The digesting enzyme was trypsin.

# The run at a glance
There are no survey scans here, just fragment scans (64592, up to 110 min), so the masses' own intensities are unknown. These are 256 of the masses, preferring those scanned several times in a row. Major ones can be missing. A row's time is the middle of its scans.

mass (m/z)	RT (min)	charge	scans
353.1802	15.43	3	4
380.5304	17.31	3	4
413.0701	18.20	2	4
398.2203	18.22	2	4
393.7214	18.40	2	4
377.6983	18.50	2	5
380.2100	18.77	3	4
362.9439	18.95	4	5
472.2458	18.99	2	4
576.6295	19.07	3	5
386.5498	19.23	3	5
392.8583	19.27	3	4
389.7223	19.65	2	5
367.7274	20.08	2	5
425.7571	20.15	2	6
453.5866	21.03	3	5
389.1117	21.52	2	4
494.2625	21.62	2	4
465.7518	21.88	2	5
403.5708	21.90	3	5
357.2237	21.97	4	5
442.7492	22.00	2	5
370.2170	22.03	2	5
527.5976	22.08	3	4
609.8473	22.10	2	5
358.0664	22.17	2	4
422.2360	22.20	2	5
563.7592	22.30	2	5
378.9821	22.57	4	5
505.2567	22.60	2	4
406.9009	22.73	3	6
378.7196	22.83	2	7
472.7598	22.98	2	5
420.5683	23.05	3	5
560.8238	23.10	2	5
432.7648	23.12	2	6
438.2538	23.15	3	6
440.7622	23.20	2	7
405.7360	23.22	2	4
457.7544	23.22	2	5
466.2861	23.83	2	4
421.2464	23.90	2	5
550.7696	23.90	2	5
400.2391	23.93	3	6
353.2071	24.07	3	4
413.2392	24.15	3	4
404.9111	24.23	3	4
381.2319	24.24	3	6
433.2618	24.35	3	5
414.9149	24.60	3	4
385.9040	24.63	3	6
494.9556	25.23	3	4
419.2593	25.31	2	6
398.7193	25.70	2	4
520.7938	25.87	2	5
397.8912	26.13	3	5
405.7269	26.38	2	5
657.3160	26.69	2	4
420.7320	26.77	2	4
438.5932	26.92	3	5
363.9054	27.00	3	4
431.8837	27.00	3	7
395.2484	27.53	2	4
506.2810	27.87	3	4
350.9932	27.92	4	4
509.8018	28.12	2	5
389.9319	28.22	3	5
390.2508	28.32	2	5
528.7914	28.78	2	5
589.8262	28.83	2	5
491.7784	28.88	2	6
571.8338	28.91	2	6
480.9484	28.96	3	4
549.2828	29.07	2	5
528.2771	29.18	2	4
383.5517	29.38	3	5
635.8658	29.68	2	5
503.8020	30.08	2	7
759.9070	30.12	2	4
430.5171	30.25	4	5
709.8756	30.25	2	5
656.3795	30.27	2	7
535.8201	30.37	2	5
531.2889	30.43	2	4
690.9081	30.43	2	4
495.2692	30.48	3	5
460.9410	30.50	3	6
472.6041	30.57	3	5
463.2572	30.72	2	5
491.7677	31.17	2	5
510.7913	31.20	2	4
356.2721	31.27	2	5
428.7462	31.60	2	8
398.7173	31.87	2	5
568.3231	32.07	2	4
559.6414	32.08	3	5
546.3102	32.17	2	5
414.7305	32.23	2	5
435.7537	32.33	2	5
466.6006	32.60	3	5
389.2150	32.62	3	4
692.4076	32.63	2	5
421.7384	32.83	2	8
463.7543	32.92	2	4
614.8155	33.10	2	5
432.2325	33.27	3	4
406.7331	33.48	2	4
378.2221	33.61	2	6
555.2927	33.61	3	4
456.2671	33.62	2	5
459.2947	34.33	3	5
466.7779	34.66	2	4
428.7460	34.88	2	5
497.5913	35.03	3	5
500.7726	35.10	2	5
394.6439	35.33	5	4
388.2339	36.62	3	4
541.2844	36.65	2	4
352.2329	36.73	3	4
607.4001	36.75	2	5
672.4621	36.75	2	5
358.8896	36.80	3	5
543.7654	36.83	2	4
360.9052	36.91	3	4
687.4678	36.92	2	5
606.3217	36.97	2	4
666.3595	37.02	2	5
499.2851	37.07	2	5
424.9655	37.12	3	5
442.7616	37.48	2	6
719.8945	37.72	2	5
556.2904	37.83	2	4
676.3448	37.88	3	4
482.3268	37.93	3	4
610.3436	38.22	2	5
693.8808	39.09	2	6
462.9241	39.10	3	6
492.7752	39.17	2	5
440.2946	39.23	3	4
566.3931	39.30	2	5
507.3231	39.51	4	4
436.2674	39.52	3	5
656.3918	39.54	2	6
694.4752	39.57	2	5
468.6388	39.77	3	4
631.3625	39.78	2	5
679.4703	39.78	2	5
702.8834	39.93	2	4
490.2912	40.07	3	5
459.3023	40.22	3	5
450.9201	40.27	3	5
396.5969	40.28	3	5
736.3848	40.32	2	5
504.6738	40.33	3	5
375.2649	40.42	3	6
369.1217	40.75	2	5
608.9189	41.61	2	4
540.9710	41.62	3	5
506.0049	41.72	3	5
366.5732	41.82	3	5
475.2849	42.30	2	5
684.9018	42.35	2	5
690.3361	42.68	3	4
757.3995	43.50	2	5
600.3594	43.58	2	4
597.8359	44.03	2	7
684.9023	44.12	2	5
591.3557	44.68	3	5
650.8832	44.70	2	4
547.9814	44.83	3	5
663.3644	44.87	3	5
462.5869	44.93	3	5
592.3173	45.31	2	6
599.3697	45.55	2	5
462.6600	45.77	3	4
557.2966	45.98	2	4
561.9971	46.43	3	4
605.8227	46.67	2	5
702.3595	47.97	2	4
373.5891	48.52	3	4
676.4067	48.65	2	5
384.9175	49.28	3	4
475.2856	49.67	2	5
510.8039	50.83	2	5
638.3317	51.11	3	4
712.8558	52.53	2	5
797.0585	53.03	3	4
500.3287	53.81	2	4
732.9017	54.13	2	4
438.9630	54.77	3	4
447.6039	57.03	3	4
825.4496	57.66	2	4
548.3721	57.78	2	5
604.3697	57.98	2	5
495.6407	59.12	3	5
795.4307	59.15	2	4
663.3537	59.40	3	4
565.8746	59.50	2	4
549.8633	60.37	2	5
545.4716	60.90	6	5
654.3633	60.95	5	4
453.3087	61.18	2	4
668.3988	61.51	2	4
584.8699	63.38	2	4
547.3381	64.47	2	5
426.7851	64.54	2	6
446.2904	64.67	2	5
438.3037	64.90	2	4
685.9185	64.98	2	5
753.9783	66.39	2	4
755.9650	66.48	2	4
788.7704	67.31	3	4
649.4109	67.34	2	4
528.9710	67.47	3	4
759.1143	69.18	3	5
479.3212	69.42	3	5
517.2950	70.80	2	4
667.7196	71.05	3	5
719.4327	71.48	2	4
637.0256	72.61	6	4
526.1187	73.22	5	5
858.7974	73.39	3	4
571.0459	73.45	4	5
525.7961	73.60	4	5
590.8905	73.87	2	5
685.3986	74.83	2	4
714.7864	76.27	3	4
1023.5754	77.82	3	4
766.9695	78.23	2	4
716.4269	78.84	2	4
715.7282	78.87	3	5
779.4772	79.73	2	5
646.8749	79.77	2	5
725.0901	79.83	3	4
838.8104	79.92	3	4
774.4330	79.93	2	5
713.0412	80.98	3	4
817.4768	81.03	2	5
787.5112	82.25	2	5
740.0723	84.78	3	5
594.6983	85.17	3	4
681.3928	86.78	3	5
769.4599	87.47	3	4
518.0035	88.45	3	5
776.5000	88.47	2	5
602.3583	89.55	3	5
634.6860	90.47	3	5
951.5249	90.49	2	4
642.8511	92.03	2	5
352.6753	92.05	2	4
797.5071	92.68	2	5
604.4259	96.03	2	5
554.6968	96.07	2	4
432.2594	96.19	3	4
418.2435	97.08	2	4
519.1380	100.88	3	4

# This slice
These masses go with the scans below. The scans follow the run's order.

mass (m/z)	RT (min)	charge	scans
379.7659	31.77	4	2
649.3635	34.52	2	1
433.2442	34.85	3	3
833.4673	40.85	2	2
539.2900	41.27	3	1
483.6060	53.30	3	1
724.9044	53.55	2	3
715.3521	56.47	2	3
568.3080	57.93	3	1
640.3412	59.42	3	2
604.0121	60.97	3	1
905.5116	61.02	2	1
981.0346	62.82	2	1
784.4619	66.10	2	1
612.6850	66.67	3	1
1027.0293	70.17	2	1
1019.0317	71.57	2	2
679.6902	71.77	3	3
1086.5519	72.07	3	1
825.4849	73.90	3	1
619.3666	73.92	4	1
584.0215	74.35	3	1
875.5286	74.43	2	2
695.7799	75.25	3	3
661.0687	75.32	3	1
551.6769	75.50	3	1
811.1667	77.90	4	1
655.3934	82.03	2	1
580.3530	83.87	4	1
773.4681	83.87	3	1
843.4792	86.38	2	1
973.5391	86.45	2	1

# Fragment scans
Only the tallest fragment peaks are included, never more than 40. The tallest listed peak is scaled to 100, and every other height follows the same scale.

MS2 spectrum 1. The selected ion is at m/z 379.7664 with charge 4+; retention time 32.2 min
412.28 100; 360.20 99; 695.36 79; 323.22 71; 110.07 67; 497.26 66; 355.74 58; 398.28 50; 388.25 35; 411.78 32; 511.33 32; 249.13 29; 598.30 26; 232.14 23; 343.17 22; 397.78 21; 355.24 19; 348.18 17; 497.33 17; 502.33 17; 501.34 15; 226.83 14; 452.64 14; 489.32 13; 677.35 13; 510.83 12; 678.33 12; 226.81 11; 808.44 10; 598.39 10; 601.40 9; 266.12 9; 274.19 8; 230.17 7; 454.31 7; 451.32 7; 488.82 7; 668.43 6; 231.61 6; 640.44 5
Top hit: none found

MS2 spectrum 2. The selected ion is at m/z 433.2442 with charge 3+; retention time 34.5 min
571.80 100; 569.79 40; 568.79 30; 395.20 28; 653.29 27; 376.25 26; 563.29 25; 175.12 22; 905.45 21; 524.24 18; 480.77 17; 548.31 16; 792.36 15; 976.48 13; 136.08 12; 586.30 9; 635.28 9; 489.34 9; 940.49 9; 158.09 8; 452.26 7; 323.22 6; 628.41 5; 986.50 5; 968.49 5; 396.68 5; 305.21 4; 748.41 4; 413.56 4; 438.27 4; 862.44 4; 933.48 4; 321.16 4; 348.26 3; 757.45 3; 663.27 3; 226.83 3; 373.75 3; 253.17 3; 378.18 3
Top hit: [+304.2071]-ALREEGYR (0.99)
Assignments: 136.08 immonium Y, 158.09 y1-17, 175.12 y1, 305.21 cleaved tag, 321.16 y2-17, 323.22 b3^2+, 348.26 a1, 376.25 b1, 378.18 y3-17, 395.20 y3, 396.68 y6-17^2+, 452.26 b5^2+, 480.77 b6^2+, 489.34 b2, 524.24 y4, 628.41 b3-17, 635.28 y5-18, 653.29 y5, 757.45 b4-17, 792.36 y6-17, 905.45 y7-17

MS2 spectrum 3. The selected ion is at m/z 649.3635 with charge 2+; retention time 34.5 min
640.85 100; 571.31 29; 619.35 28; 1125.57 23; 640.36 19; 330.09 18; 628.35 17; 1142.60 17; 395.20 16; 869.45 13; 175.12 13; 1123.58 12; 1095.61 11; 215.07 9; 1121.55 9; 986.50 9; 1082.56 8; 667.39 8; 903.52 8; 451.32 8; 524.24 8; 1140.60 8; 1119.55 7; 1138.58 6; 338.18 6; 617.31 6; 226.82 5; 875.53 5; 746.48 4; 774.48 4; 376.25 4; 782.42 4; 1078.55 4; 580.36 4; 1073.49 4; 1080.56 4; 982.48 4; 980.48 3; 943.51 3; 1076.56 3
Same neutral mass as scan 2, at another charge and at about the same time. Shared peaks include scan 2's b1, y1, y3 and y4.
Top hit: [+304.2071]-ALREEGYR (0.99)
Assignments: 175.12 y1, 338.18 y2, 376.25 b1, 395.20 y3, 524.24 y4, 640.36 precursor-18^2+, 640.85 precursor-17^2+, 746.48 a4, 774.48 b4, 875.53 a5, 903.52 b5, 943.51 b6-17

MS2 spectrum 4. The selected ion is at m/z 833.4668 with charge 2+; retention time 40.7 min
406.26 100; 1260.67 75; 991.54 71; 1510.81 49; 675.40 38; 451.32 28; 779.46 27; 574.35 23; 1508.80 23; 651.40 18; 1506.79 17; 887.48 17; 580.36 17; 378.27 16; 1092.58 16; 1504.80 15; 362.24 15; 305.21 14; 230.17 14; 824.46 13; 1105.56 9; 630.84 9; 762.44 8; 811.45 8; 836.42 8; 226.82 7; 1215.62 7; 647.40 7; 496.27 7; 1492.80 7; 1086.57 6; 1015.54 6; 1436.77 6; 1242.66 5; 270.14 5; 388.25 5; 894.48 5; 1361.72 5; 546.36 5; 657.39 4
Top hit: [+304.2071]-TPATPDQAEK[+304.2071] (0.99)
Assignments: 270.14 int(PAT), 305.21 cleaved tag, 378.27 a1, 406.26 b1, 451.32 y1, 496.27 y6^2+, 546.36 a3, 574.35 b3, 580.36 y2, 630.84 y9^2+, 647.40 a4, 651.40 y3, 657.39 b4-18, 675.40 b4, 779.46 y4, 824.46 precursor-18^2+, 887.48 b6, 894.48 y5, 991.54 y6, 1015.54 b7, 1086.57 b8, 1092.58 y7, 1215.62 b9, 1242.66 y9-18, 1260.67 y9

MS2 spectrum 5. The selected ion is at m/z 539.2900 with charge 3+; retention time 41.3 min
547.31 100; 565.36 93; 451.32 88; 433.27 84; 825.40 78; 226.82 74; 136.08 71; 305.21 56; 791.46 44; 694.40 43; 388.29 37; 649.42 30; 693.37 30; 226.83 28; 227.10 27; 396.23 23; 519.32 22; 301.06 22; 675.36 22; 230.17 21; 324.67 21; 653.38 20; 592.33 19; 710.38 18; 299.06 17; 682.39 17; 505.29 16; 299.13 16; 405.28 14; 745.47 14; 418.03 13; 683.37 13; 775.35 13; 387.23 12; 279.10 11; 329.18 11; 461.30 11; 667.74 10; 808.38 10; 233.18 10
Top hit: [+304.2071]-QNYDPENK[+304.2071] (0.99)
Assignments: 136.08 immonium Y, 227.10 int(PE), 279.10 int(YD), 305.21 cleaved tag, 387.23 y4-18^2+, 396.23 y4^2+, 405.28 a1, 433.27 b1, 451.32 y1, 519.32 a2, 547.31 b2, 565.36 y2, 682.39 a3, 694.40 y3, 710.38 b3, 791.46 y4, 808.38 b4-17, 825.40 b4

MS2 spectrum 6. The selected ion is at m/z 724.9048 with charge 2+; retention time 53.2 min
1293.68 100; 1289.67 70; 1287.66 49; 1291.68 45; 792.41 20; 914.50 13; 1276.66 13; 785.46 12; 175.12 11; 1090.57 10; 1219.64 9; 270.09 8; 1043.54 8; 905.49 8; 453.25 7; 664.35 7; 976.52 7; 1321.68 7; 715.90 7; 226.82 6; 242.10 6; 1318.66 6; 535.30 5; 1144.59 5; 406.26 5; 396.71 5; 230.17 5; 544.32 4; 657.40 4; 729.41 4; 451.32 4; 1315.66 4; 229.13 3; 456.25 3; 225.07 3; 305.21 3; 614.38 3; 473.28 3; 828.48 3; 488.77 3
Top hit: [+304.2071]-TEEQLANIAR (0.99)
Assignments: 175.12 y1, 229.13 y2-17, 305.21 cleaved tag, 406.26 b1, 456.25 y4-17, 473.28 y4, 535.30 b2, 544.32 y5, 657.40 y6, 664.35 b3, 715.90 precursor-18^2+, 785.46 y7, 792.41 b4, 905.49 b5, 914.50 y8, 976.52 b6, 1043.54 y9, 1090.57 b7

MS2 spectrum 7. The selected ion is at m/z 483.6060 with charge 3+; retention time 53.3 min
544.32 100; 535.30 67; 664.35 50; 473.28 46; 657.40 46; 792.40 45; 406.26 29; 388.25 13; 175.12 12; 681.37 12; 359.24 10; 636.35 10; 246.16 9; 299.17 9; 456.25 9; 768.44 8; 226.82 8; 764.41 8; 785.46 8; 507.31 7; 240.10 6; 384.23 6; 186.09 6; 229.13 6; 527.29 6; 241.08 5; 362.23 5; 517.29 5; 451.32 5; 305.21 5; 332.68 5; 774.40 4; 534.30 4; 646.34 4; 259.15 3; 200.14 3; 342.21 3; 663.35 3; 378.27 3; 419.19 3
Same neutral mass as scan 6, at another charge and at about the same time. The peaks in common include scan 6's b2, b3, b4, y1, y4, y5, y6 and y7.
Top hit: [+304.2071]-TEEQLANIAR (0.99)
Assignments: 175.12 y1, 186.09 int(AN), 229.13 y2-17, 246.16 y2, 299.17 int(LAN), 305.21 cleaved tag, 342.21 y3-17, 359.24 y3, 378.27 a1, 406.26 b1, 456.25 y4-17, 473.28 y4, 507.31 a2, 517.29 b2-18, 527.29 y5-17, 535.30 b2, 544.32 y5, 636.35 a3, 646.34 b3-18, 657.40 y6, 664.35 b3, 764.41 a4, 768.44 y7-17, 774.40 b4-18, 785.46 y7, 792.40 b4

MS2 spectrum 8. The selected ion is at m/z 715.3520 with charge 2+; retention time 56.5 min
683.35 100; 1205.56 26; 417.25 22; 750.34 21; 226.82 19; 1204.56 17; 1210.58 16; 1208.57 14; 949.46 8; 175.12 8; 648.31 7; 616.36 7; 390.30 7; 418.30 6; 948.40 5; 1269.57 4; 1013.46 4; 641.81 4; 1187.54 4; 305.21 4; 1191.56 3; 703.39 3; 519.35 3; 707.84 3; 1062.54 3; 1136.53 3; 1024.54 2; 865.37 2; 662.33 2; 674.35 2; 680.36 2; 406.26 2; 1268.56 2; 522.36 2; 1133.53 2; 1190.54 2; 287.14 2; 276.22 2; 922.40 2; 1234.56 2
Top hit: [+304.2071]-LM[+15.9949]DSMDLER (0.99)
Assignments: 175.12 y1, 287.14 y2-17, 305.21 cleaved tag, 390.30 a1, 417.25 y3, 418.30 b1, 616.36 b3-64, 680.36 b3, 683.35 precursor-64^2+, 703.39 b4-64, 750.34 y6, 865.37 y7, 948.40 y8-64, 949.46 b6-64, 1013.46 b6, 1062.54 b7-64

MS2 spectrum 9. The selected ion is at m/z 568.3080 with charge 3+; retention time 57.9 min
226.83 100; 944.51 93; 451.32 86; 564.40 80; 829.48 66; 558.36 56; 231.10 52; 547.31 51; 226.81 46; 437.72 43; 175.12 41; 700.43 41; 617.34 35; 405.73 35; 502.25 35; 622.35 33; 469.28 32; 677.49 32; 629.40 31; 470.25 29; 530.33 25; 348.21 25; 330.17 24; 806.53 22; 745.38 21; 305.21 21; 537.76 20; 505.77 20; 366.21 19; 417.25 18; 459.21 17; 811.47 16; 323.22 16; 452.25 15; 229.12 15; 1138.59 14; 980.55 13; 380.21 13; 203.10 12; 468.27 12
Top hit: [+304.2071]-M[+15.9949]LGHDEAVLLER (0.99)
Assignments: 175.12 y1, 305.21 cleaved tag, 380.21 b4^2+, 417.25 y3, 437.72 b5^2+, 452.25 b1, 502.25 b6^2+, 530.33 y4, 537.76 b7^2+, 558.36 b3-64, 622.35 b3, 629.40 y5, 700.43 y6, 811.47 y7-18, 829.48 y7, 944.51 y8, 1138.59 y10

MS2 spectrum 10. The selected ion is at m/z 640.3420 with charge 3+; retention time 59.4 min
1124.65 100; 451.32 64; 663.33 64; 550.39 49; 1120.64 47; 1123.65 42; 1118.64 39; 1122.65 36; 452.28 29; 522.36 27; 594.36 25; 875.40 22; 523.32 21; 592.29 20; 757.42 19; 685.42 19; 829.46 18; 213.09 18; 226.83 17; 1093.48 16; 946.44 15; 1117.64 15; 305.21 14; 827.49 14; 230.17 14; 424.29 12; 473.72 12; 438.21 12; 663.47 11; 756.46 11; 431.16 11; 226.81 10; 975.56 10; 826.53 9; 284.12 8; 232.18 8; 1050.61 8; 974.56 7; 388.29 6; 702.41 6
Top hit: [+304.2071]-DGDAPDAM[+15.9949]YIVK[+304.2071] (0.99)
Assignments: 284.12 int(DAP), 305.21 cleaved tag, 431.16 int(PDAM[+15.9949]), 451.32 y1, 550.39 y2, 592.29 b3, 663.33 b4, 663.47 y3, 826.53 y4, 875.40 b6, 946.44 b7, 1093.48 b8

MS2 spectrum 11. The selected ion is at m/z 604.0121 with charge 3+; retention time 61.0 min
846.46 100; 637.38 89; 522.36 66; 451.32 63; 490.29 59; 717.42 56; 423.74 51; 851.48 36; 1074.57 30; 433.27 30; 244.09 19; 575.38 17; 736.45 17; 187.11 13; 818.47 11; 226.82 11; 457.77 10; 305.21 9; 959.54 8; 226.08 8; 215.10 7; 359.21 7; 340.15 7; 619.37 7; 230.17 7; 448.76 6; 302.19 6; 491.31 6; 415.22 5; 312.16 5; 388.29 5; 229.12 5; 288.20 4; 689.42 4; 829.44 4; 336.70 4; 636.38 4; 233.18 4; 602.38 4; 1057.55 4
Top hit: [+304.2071]-QGLNEIDVDAK[+304.2071] (0.99)
Assignments: 187.11 int(DV-28), 215.10 int(DV), 226.08 int(NE-18), 229.12 int(ID), 244.09 int(NE), 305.21 cleaved tag, 433.27 b1, 451.32 y1, 490.29 b2, 522.36 y2, 575.38 a3, 619.37 y3-18, 637.38 y3, 689.42 a4, 717.42 b4, 736.45 y4, 818.47 a5, 829.44 b5-17, 846.46 b5, 851.48 y5, 959.54 b6, 1057.55 b7-17, 1074.57 b7

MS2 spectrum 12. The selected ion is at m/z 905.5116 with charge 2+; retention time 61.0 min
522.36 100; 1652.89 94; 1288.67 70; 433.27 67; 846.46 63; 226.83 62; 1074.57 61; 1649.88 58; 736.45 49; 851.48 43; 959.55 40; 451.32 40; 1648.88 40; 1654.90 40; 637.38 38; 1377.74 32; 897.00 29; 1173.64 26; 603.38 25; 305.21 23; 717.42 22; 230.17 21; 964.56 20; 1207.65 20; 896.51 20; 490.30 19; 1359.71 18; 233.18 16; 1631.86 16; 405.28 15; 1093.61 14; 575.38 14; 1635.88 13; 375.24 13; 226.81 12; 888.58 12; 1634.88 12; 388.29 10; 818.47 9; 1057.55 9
The same neutral mass as scan 11, in a different charge state and at about the same time. The peaks in common include scan 11's b5, b6, b7, y1, y2, y3, y4 and y5.
Top hit: [+304.2071]-QGLNEIDVDAK[+304.2071] (0.99)
Assignments: 305.21 cleaved tag, 405.28 a1, 433.27 b1, 451.32 y1, 490.30 b2, 522.36 y2, 575.38 a3, 603.38 b3, 637.38 y3, 717.42 b4, 736.45 y4, 818.47 a5, 846.46 b5, 851.48 y5, 896.51 precursor-18^2+, 897.00 precursor-17^2+, 959.55 b6, 964.56 y6, 1057.55 b7-17, 1074.57 b7, 1093.61 y7, 1173.64 b8, 1207.65 y8, 1288.67 b9, 1359.71 b10, 1377.74 y10

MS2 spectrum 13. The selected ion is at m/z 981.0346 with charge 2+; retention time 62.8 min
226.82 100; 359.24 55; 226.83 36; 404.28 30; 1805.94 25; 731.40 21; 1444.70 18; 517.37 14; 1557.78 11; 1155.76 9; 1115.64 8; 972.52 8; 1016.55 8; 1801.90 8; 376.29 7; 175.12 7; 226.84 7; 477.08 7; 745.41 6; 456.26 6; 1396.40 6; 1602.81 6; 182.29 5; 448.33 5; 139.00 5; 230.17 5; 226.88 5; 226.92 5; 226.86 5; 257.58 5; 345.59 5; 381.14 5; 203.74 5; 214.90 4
Top hit: [+304.2071]-VIGQNEAVDAVSN[+0.9840]AIR (0.90)
Assignments: 175.12 y1, 359.24 y3, 376.29 a1, 404.28 b1, 456.26 y4-18, 517.37 b2, 731.40 y7, 972.52 precursor-17^2+, 1016.55 b7, 1115.64 b8, 1444.70 y14, 1557.78 y15, 1602.81 b13

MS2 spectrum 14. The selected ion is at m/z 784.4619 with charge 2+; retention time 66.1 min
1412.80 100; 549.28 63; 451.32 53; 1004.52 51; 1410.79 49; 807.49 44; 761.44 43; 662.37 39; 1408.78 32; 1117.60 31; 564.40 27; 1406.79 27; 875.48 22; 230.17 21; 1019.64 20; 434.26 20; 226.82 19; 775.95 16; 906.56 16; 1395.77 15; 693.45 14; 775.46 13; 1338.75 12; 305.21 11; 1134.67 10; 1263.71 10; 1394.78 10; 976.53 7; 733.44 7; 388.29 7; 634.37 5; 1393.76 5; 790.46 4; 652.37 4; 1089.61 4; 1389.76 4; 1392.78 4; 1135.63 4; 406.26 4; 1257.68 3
Top hit: [+304.2071]-EDLVNEIK[+304.2071] (0.99)
Assignments: 305.21 cleaved tag, 406.26 a1, 434.26 b1, 451.32 y1, 549.28 b2, 564.40 y2, 634.37 a3, 662.37 b3, 693.45 y3, 733.44 a4, 761.44 b4, 775.46 precursor-18^2+, 775.95 precursor-17^2+, 790.46 y4-17, 807.49 y4, 875.48 b5, 906.56 y5, 976.53 a6, 1004.52 b6, 1019.64 y6, 1089.61 a7, 1117.60 b7, 1134.67 y7

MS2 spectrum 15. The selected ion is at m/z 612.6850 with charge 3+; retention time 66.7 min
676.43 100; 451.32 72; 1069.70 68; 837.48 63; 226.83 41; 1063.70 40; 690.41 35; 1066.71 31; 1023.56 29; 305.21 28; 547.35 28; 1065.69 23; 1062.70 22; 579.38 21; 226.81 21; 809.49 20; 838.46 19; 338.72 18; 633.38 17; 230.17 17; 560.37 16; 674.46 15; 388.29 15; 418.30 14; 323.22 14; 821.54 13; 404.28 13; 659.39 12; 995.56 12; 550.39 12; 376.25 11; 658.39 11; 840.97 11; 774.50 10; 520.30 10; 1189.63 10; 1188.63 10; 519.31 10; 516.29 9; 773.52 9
Top hit: [+304.2071]-NTLGFWHPQK[+304.2071] (0.99)
Assignments: 305.21 cleaved tag, 338.72 y3^2+, 451.32 y1, 520.30 b2, 579.38 y2, 633.38 b3, 676.43 y3, 690.41 b4, 809.49 a5, 837.48 b5, 995.56 a6, 1023.56 b6

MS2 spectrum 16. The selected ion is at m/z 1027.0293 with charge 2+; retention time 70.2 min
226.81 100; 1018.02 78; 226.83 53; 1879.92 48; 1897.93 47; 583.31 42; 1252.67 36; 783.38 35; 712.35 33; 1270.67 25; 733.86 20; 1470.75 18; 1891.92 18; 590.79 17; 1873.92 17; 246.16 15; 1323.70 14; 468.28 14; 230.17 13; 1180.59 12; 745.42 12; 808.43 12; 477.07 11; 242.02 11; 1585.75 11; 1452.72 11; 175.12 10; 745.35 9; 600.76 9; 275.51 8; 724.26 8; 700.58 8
Top hit: none found

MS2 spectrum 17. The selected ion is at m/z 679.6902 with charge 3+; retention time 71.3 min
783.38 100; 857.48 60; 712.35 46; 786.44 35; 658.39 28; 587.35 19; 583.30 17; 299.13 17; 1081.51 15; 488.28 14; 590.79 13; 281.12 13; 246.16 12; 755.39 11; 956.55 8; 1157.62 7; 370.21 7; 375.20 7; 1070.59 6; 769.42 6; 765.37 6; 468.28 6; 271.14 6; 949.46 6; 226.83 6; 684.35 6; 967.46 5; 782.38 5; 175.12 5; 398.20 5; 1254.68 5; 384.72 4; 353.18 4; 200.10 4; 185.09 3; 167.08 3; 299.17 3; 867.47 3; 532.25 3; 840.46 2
Top hit: [+304.2071]-YDEAPSNVAQAVIEAR (0.99)
Assignments: 167.08 int(PS-18), 175.12 y1, 185.09 int(PS), 200.10 int(AQ), 246.16 y2, 271.14 int(AQA), 281.12 int(PSN-18), 299.13 int(PSN), 299.17 int(VAQ), 370.21 int(VAQA), 375.20 y3, 384.72 y7-18^2+, 398.20 int(PSNV), 468.28 b1, 488.28 y4, 583.30 b2, 587.35 y5, 658.39 y6, 684.35 a3, 712.35 b3, 755.39 a4, 765.37 b4-18, 769.42 y7-17, 783.38 b4, 786.44 y7, 840.46 y8-17, 857.48 y8, 949.46 b6-18, 956.55 y9, 967.46 b6, 1070.59 y10, 1081.51 b7, 1157.62 y11, 1254.68 y12

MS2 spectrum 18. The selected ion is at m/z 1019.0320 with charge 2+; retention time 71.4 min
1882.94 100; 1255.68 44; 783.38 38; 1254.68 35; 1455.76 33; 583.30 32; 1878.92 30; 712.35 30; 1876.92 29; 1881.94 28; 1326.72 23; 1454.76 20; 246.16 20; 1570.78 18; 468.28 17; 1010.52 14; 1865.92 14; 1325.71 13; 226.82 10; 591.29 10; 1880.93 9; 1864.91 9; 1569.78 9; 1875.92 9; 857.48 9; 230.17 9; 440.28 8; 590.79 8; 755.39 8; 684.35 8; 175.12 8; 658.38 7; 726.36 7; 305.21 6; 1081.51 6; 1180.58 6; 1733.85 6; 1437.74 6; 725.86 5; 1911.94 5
Same neutral mass as scan 17, at another charge and at about the same time. Shared peaks include that scan's b3, b4, b7, y1, y2, y6, y8 and y12.
Top hit: [+304.2071]-YDEAPSNVAQAVIEAR (0.99)
Assignments: 175.12 y1, 246.16 y2, 305.21 cleaved tag, 440.28 a1, 468.28 b1, 583.30 b2, 658.38 y6, 684.35 a3, 712.35 b3, 755.39 a4, 783.38 b4, 857.48 y8, 1010.52 precursor-17^2+, 1081.51 b7, 1180.58 b8, 1254.68 y12, 1255.68 y12 isotope, 1325.71 y13, 1454.76 y14, 1455.76 y14 isotope, 1569.78 y15

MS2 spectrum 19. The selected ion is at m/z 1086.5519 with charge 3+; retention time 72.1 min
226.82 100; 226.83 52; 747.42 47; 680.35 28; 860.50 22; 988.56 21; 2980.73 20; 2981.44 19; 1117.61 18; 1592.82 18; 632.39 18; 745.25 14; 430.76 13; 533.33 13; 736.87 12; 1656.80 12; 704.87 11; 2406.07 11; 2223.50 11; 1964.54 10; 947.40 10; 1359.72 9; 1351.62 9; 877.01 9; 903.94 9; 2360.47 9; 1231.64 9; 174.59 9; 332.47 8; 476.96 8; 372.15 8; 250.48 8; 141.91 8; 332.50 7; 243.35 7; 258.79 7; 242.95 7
Top hit: [+304.2071]-EVVDLQENQIEPSPVLGNEHAM[+15.9949]SFVR (0.90)
Assignments: 372.15 int(QEN), 533.33 b2, 632.39 b3, 704.87 y13-64^2+, 736.87 y13^2+, 747.42 b4, 860.50 b5, 988.56 b6, 1117.61 b7, 1231.64 b8, 1359.72 b9, 1656.80 y15

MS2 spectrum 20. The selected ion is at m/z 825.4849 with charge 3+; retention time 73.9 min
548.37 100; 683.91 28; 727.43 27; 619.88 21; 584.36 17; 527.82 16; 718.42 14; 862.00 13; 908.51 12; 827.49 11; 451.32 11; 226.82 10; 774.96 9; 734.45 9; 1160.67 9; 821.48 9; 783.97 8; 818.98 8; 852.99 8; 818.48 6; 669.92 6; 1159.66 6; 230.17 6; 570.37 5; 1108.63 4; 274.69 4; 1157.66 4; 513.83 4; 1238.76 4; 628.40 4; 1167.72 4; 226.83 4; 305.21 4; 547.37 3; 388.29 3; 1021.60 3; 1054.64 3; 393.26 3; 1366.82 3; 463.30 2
Top hit: [+304.2071]-K[+304.2071]TSELAQSLSSWPK[+304.2071] (0.99)
Assignments: 274.69 y2^2+, 305.21 cleaved tag, 451.32 y1, 463.30 b3^2+, 527.82 b4^2+, 548.37 y2, 584.36 b5^2+, 619.88 b6^2+, 683.91 b7^2+, 718.42 b8-18^2+, 727.43 b8^2+, 734.45 y3, 774.96 b9-18^2+, 783.97 b9^2+, 818.48 b10-18^2+, 818.98 b10-18^2+ isotope, 821.48 y4, 827.49 b10^2+, 862.00 b11-18^2+, 908.51 y5, 1021.60 y6, 1054.64 b4, 1108.63 y7, 1167.72 b5, 1238.76 b6, 1366.82 b7

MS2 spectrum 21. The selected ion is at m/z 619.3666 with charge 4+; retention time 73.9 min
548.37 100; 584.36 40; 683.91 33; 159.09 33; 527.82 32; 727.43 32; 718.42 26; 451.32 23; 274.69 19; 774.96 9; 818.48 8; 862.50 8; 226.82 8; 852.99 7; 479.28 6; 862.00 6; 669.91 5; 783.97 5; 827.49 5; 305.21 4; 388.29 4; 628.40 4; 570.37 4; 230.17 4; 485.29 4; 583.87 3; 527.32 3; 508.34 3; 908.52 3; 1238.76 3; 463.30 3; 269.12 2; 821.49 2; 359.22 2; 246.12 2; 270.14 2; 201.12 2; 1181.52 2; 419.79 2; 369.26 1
Same neutral mass as scan 20, in a different charge state and at about the same time. The peaks in common include scan 20's b8^2+, b9^2+, b10^2+, y1, y2, y2^2+, y4 and y5.
Top hit: [+304.2071]-K[+304.2071]TSELAQSLSSWPK[+304.2071] (0.99)
Assignments: 159.09 immonium W, 201.12 int(SL), 274.69 y2^2+, 305.21 cleaved tag, 359.22 y3-17^2+, 369.26 b1^2+, 419.79 b2^2+, 451.32 y1, 463.30 b3^2+, 527.82 b4^2+, 548.37 y2, 584.36 b5^2+, 683.91 b7^2+, 718.42 b8-18^2+, 727.43 b8^2+, 774.96 b9-18^2+, 783.97 b9^2+, 818.48 b10-18^2+, 821.49 y4, 827.49 b10^2+, 862.00 b11-18^2+, 862.50 b11-18^2+ isotope, 908.52 y5, 1238.76 b6

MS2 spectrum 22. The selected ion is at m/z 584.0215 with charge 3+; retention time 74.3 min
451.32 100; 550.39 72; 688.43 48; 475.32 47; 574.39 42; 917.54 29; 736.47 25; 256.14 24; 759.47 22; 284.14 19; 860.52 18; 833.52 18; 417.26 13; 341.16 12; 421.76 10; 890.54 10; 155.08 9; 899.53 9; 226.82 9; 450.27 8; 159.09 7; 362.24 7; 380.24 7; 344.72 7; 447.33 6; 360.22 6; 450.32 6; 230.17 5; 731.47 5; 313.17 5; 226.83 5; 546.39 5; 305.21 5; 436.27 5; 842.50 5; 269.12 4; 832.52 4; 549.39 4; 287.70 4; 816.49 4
Top hit: [+304.2071]-GLVNATGPWVK[+304.2071] (0.99)
Assignments: 155.08 int(GP), 159.09 immonium W, 256.14 int(PW-28), 284.14 int(PW), 305.21 cleaved tag, 341.16 int(GPW), 360.22 y3-17^2+, 362.24 b1, 417.26 y4^2+, 447.33 a2, 451.32 y1, 475.32 b2, 546.39 a3, 550.39 y2, 574.39 b3, 688.43 b4, 731.47 a5, 736.47 y3, 759.47 b5, 816.49 y4-17, 832.52 a6, 833.52 y4, 842.50 b6-18, 860.52 b6, 890.54 y5, 899.53 b7-18, 917.54 b7

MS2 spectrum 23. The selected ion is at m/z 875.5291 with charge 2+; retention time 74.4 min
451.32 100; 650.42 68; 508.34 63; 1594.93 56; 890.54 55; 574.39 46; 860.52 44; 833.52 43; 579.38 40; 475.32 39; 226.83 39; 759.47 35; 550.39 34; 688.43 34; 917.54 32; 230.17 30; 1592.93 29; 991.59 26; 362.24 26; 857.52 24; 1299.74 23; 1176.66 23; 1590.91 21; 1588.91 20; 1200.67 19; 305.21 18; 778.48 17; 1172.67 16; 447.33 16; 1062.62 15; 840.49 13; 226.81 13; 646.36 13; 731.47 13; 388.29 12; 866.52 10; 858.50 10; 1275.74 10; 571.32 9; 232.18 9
The same neutral mass as scan 22, at another charge and at about the same time. The peaks in common include scan 22's b4, b5, b6, b7, y1, y2, y4 and y5.
Top hit: [+304.2071]-GLVNATGPWVK[+304.2071] (0.99)
Assignments: 305.21 cleaved tag, 362.24 b1, 447.33 a2, 451.32 y1, 475.32 b2, 550.39 y2, 574.39 b3, 688.43 b4, 731.47 a5, 759.47 b5, 833.52 y4, 860.52 b6, 866.52 precursor-18^2+, 890.54 y5, 917.54 b7, 991.59 y6, 1062.62 y7, 1172.67 a9, 1176.66 y8, 1200.67 b9, 1275.74 y9, 1299.74 b10

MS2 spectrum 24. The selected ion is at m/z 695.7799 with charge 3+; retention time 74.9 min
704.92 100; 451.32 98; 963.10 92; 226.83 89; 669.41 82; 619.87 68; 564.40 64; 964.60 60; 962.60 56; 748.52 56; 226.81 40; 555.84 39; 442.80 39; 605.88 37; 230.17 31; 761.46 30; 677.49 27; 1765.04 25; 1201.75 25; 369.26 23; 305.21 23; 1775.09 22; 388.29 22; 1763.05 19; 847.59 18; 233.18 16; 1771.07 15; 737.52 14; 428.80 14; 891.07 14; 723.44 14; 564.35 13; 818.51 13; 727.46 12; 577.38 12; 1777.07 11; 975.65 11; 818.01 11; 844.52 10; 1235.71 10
Top hit: [+304.2071]-K[+304.2071]FPEQVALLK[+304.2071] (0.99)
Assignments: 305.21 cleaved tag, 369.26 b1^2+, 442.80 b2^2+, 451.32 y1, 555.84 b4^2+, 564.40 y2, 619.87 b5^2+, 669.41 b6^2+, 677.49 y3, 704.92 b7^2+, 737.52 b1, 748.52 y4, 761.46 b8^2+, 818.01 b9^2+, 818.51 b9^2+ isotope, 847.59 y5, 964.60 b3-17, 975.65 y6, 1201.75 y8

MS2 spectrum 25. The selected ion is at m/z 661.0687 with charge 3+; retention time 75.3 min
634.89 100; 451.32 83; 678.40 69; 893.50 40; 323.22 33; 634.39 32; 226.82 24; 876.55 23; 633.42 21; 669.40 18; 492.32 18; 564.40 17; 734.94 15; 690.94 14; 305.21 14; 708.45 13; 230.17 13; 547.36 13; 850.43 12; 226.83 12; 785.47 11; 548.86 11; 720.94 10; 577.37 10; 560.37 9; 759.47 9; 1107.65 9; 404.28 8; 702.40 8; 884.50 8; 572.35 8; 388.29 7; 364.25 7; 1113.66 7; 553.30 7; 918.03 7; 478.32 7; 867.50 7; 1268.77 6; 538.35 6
Top hit: unassigned

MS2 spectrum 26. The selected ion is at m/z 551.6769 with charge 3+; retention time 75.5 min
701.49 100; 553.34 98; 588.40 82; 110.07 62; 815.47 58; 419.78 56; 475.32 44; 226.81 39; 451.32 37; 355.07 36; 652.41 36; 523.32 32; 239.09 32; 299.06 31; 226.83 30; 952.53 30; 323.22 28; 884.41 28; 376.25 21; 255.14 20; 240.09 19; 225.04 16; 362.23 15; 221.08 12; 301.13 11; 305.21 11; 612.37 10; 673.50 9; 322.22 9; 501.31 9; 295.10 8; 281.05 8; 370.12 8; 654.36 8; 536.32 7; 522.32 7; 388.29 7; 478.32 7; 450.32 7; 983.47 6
Top hit: [+304.2071]-GIIIHYVPALPR (0.99)
Assignments: 110.07 immonium H, 255.14 y2-17, 301.13 int(HY), 305.21 cleaved tag, 362.23 b1, 419.78 b5^2+, 475.32 b2, 501.31 b6^2+, 536.32 y5-17, 553.34 y5, 588.40 b3, 652.41 y6, 673.50 a4, 701.49 b4, 815.47 y7, 952.53 y8

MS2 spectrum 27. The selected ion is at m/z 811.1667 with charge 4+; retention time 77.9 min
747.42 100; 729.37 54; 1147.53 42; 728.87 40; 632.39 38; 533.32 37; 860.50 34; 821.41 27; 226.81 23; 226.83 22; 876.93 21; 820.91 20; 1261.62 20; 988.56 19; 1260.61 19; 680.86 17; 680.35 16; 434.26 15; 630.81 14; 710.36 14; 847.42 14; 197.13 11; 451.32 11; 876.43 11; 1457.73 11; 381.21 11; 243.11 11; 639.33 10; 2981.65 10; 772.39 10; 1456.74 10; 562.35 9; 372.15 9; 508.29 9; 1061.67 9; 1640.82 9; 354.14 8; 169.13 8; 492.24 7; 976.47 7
Relative to scan 19, the neutral mass is about 16.00 Da lighter. The peaks in common include scan 19's b2, b3, b4, b5 and b6. Moved by the same mass, divided by the ion's charge: scan 19's y13^2+ to 728.87, y15 to 1640.82.
Top hit: [+304.2071]-EVVDLQENQIEPSPVLGNEHAMSFVR (0.99)
Assignments: 169.13 int(PV-28), 197.13 int(PV), 243.11 int(NQ), 354.14 int(QEN-18), 372.15 int(QEN), 381.21 int(PSPV), 434.26 b1, 508.29 y4, 533.32 b2, 630.81 y11^2+, 632.39 b3, 639.33 y5, 710.36 y6, 728.87 y13^2+, 729.37 y13^2+ isotope, 747.42 b4, 772.39 y14^2+, 820.91 y15^2+, 821.41 y15^2+ isotope, 847.42 y7, 860.50 b5, 876.43 y16-18^2+, 876.93 y16-17^2+, 976.47 y8, 988.56 b6, 1147.53 y10, 1260.61 y11, 1261.62 y11 isotope, 1456.74 y13, 1457.73 y13 isotope, 1640.82 y15

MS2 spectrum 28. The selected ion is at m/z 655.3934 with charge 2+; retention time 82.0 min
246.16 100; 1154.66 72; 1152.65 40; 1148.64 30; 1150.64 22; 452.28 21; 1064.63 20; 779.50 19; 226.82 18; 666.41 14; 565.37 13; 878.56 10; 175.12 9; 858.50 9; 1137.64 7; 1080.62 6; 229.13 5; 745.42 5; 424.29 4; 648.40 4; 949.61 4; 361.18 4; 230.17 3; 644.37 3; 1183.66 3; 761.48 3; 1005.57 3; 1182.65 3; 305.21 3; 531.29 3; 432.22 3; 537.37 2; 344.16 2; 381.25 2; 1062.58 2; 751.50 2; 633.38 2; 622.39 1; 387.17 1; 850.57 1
Top hit: [+304.2071]-FITLVADAR (0.99)
Assignments: 175.12 y1, 229.13 y2-17, 246.16 y2, 305.21 cleaved tag, 344.16 y3-17, 361.18 y3, 424.29 a1, 432.22 y4, 452.28 b1, 531.29 y5, 537.37 a2, 565.37 b2, 644.37 y6, 648.40 b3-18, 666.41 b3, 745.42 y7, 751.50 a4, 761.48 b4-18, 779.50 b4, 850.57 a5, 858.50 y8, 878.56 b5, 949.61 b6, 1064.63 b7

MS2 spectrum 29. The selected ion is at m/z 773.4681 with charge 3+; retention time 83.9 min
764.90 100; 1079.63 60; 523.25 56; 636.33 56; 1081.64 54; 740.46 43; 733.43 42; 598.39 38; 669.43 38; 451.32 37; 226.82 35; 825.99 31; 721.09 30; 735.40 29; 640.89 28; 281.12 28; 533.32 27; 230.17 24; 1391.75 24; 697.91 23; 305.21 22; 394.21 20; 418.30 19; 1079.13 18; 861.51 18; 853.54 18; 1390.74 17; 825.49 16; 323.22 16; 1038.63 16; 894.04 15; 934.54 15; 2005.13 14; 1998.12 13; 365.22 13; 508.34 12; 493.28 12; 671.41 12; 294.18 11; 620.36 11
Top hit: [+304.2071]-LDSIK[+304.2071]DNALAAFK[+304.2071] (0.99)
Assignments: 305.21 cleaved tag, 418.30 b1, 451.32 y1, 533.32 b2, 598.39 y2, 620.36 b3, 640.89 b6^2+, 669.43 y3, 697.91 b7^2+, 740.46 y4, 825.49 b10^2+, 825.99 b10^2+ isotope, 853.54 y5, 934.54 b12^2+, 1038.63 y7

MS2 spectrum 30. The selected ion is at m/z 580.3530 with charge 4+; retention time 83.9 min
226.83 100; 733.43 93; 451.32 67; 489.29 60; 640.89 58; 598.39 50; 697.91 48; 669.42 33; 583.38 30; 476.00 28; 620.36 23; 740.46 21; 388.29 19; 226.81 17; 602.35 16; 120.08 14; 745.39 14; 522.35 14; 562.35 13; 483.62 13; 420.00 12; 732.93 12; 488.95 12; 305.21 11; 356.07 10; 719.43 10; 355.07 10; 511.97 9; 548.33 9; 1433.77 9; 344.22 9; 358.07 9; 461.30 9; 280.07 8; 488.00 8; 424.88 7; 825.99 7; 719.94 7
Same neutral mass as scan 29, in a different charge state and at about the same time. Shared peaks include that scan's b3, b6^2+, b7^2+, y1, y2, y3 and y4.
Top hit: [+304.2071]-LDSIK[+304.2071]DNALAAFK[+304.2071] (0.99)
Assignments: 120.08 immonium F, 305.21 cleaved tag, 451.32 y1, 548.33 int(K[+304.2071]D), 583.38 b5^2+, 598.39 y2, 602.35 b3-18, 620.36 b3, 640.89 b6^2+, 669.42 y3, 697.91 b7^2+, 740.46 y4

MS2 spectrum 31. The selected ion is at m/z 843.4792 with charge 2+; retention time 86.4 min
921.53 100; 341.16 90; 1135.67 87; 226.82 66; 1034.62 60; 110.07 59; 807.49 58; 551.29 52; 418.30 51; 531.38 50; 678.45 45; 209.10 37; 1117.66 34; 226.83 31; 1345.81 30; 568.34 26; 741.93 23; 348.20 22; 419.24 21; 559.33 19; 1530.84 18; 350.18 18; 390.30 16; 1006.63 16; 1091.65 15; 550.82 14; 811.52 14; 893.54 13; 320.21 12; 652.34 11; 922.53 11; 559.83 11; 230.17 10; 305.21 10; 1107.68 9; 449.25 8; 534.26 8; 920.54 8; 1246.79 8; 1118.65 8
Top hit: [+304.2071]-ILFENLTPLHAN (0.99)
Assignments: 110.07 immonium H, 209.10 int(HA), 305.21 cleaved tag, 341.16 y3, 348.20 int(PLH), 390.30 a1, 418.30 b1, 419.24 int(PLHA), 449.25 int(TPLH), 531.38 b2, 534.26 y5-17, 551.29 y5, 652.34 y6, 678.45 b3, 741.93 b10^2+, 807.49 b4, 893.54 a5, 921.53 b5, 1034.62 b6, 1107.68 a7, 1117.66 b7-18, 1118.65 b7-17, 1135.67 b7, 1345.81 b9

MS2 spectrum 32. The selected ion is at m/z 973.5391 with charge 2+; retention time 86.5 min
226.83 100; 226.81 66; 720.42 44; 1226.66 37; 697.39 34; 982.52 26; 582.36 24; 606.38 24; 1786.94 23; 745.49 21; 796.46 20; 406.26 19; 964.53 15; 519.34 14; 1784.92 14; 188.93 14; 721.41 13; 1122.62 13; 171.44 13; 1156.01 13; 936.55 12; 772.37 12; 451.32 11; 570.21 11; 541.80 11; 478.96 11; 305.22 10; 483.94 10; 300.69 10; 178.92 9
Top hit: [+304.2071]-TLSNPFWVDMK[+304.2071] (0.99)
Assignments: 406.26 b1, 451.32 y1, 519.34 b2, 582.36 y2, 606.38 b3, 697.39 y3, 720.42 b4, 796.46 y4, 936.55 a6, 964.53 b6, 982.52 y5, 1226.66 y7

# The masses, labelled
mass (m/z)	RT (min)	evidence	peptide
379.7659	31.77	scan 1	unknown
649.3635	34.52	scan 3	[+304.2071]-ALREEGYR
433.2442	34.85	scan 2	[+304.2071]-ALREEGYR
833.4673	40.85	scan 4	[+304.2071]-TPATPDQAEK[+304.2071]
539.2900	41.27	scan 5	[+304.2071]-QNYDPENK[+304.2071]
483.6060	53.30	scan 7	[+304.2071]-TEEQLANIAR
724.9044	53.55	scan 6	[+304.2071]-TEEQLANIAR
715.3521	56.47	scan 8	[+304.2071]-LM[+15.9949]DSMDLER
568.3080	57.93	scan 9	[+304.2071]-M[+15.9949]LGHDEAVLLER
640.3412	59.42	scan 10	[+304.2071]-DGDAPDAM[+15.9949]YIVK[+304.2071]
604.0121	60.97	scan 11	[+304.2071]-QGLNEIDVDAK[+304.2071]
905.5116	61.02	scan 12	[+304.2071]-QGLNEIDVDAK[+304.2071]
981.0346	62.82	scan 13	[+304.2071]-VIGQNEAVDAVSN[+0.9840]AIR
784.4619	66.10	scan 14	[+304.2071]-EDLVNEIK[+304.2071]
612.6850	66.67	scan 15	[+304.2071]-NTLGFWHPQK[+304.2071]
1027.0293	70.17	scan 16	unknown
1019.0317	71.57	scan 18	[+304.2071]-YDEAPSNVAQAVIEAR
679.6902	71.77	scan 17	[+304.2071]-YDEAPSNVAQAVIEAR
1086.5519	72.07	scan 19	[+304.2071]-EVVDLQENQIEPSPVLGNEHAM[+15.9949]SFVR
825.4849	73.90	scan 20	[+304.2071]-K[+304.2071]TSELAQSLSSWPK[+304.2071]
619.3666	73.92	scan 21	[+304.2071]-K[+304.2071]TSELAQSLSSWPK[+304.2071]
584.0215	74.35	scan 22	[+304.2071]-GLVNATGPWVK[+304.2071]
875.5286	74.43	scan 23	[+304.2071]-GLVNATGPWVK[+304.2071]
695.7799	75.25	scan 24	[+304.2071]-K[+304.2071]FPEQVALLK[+304.2071]
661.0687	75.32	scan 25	unknown
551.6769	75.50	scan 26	[+304.2071]-GIIIHYVPALPR
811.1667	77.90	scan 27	[+304.2071]-EVVDLQENQIEPSPVLGNEHAMSFVR
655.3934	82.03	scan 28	[+304.2071]-FITLVADAR
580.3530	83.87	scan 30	[+304.2071]-LDSIK[+304.2071]DNALAAFK[+304.2071]
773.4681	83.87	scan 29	[+304.2071]-LDSIK[+304.2071]DNALAAFK[+304.2071]
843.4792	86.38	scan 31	[+304.2071]-ILFENLTPLHAN
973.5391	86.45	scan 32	[+304.2071]-TLSNPFWVDMK[+304.2071]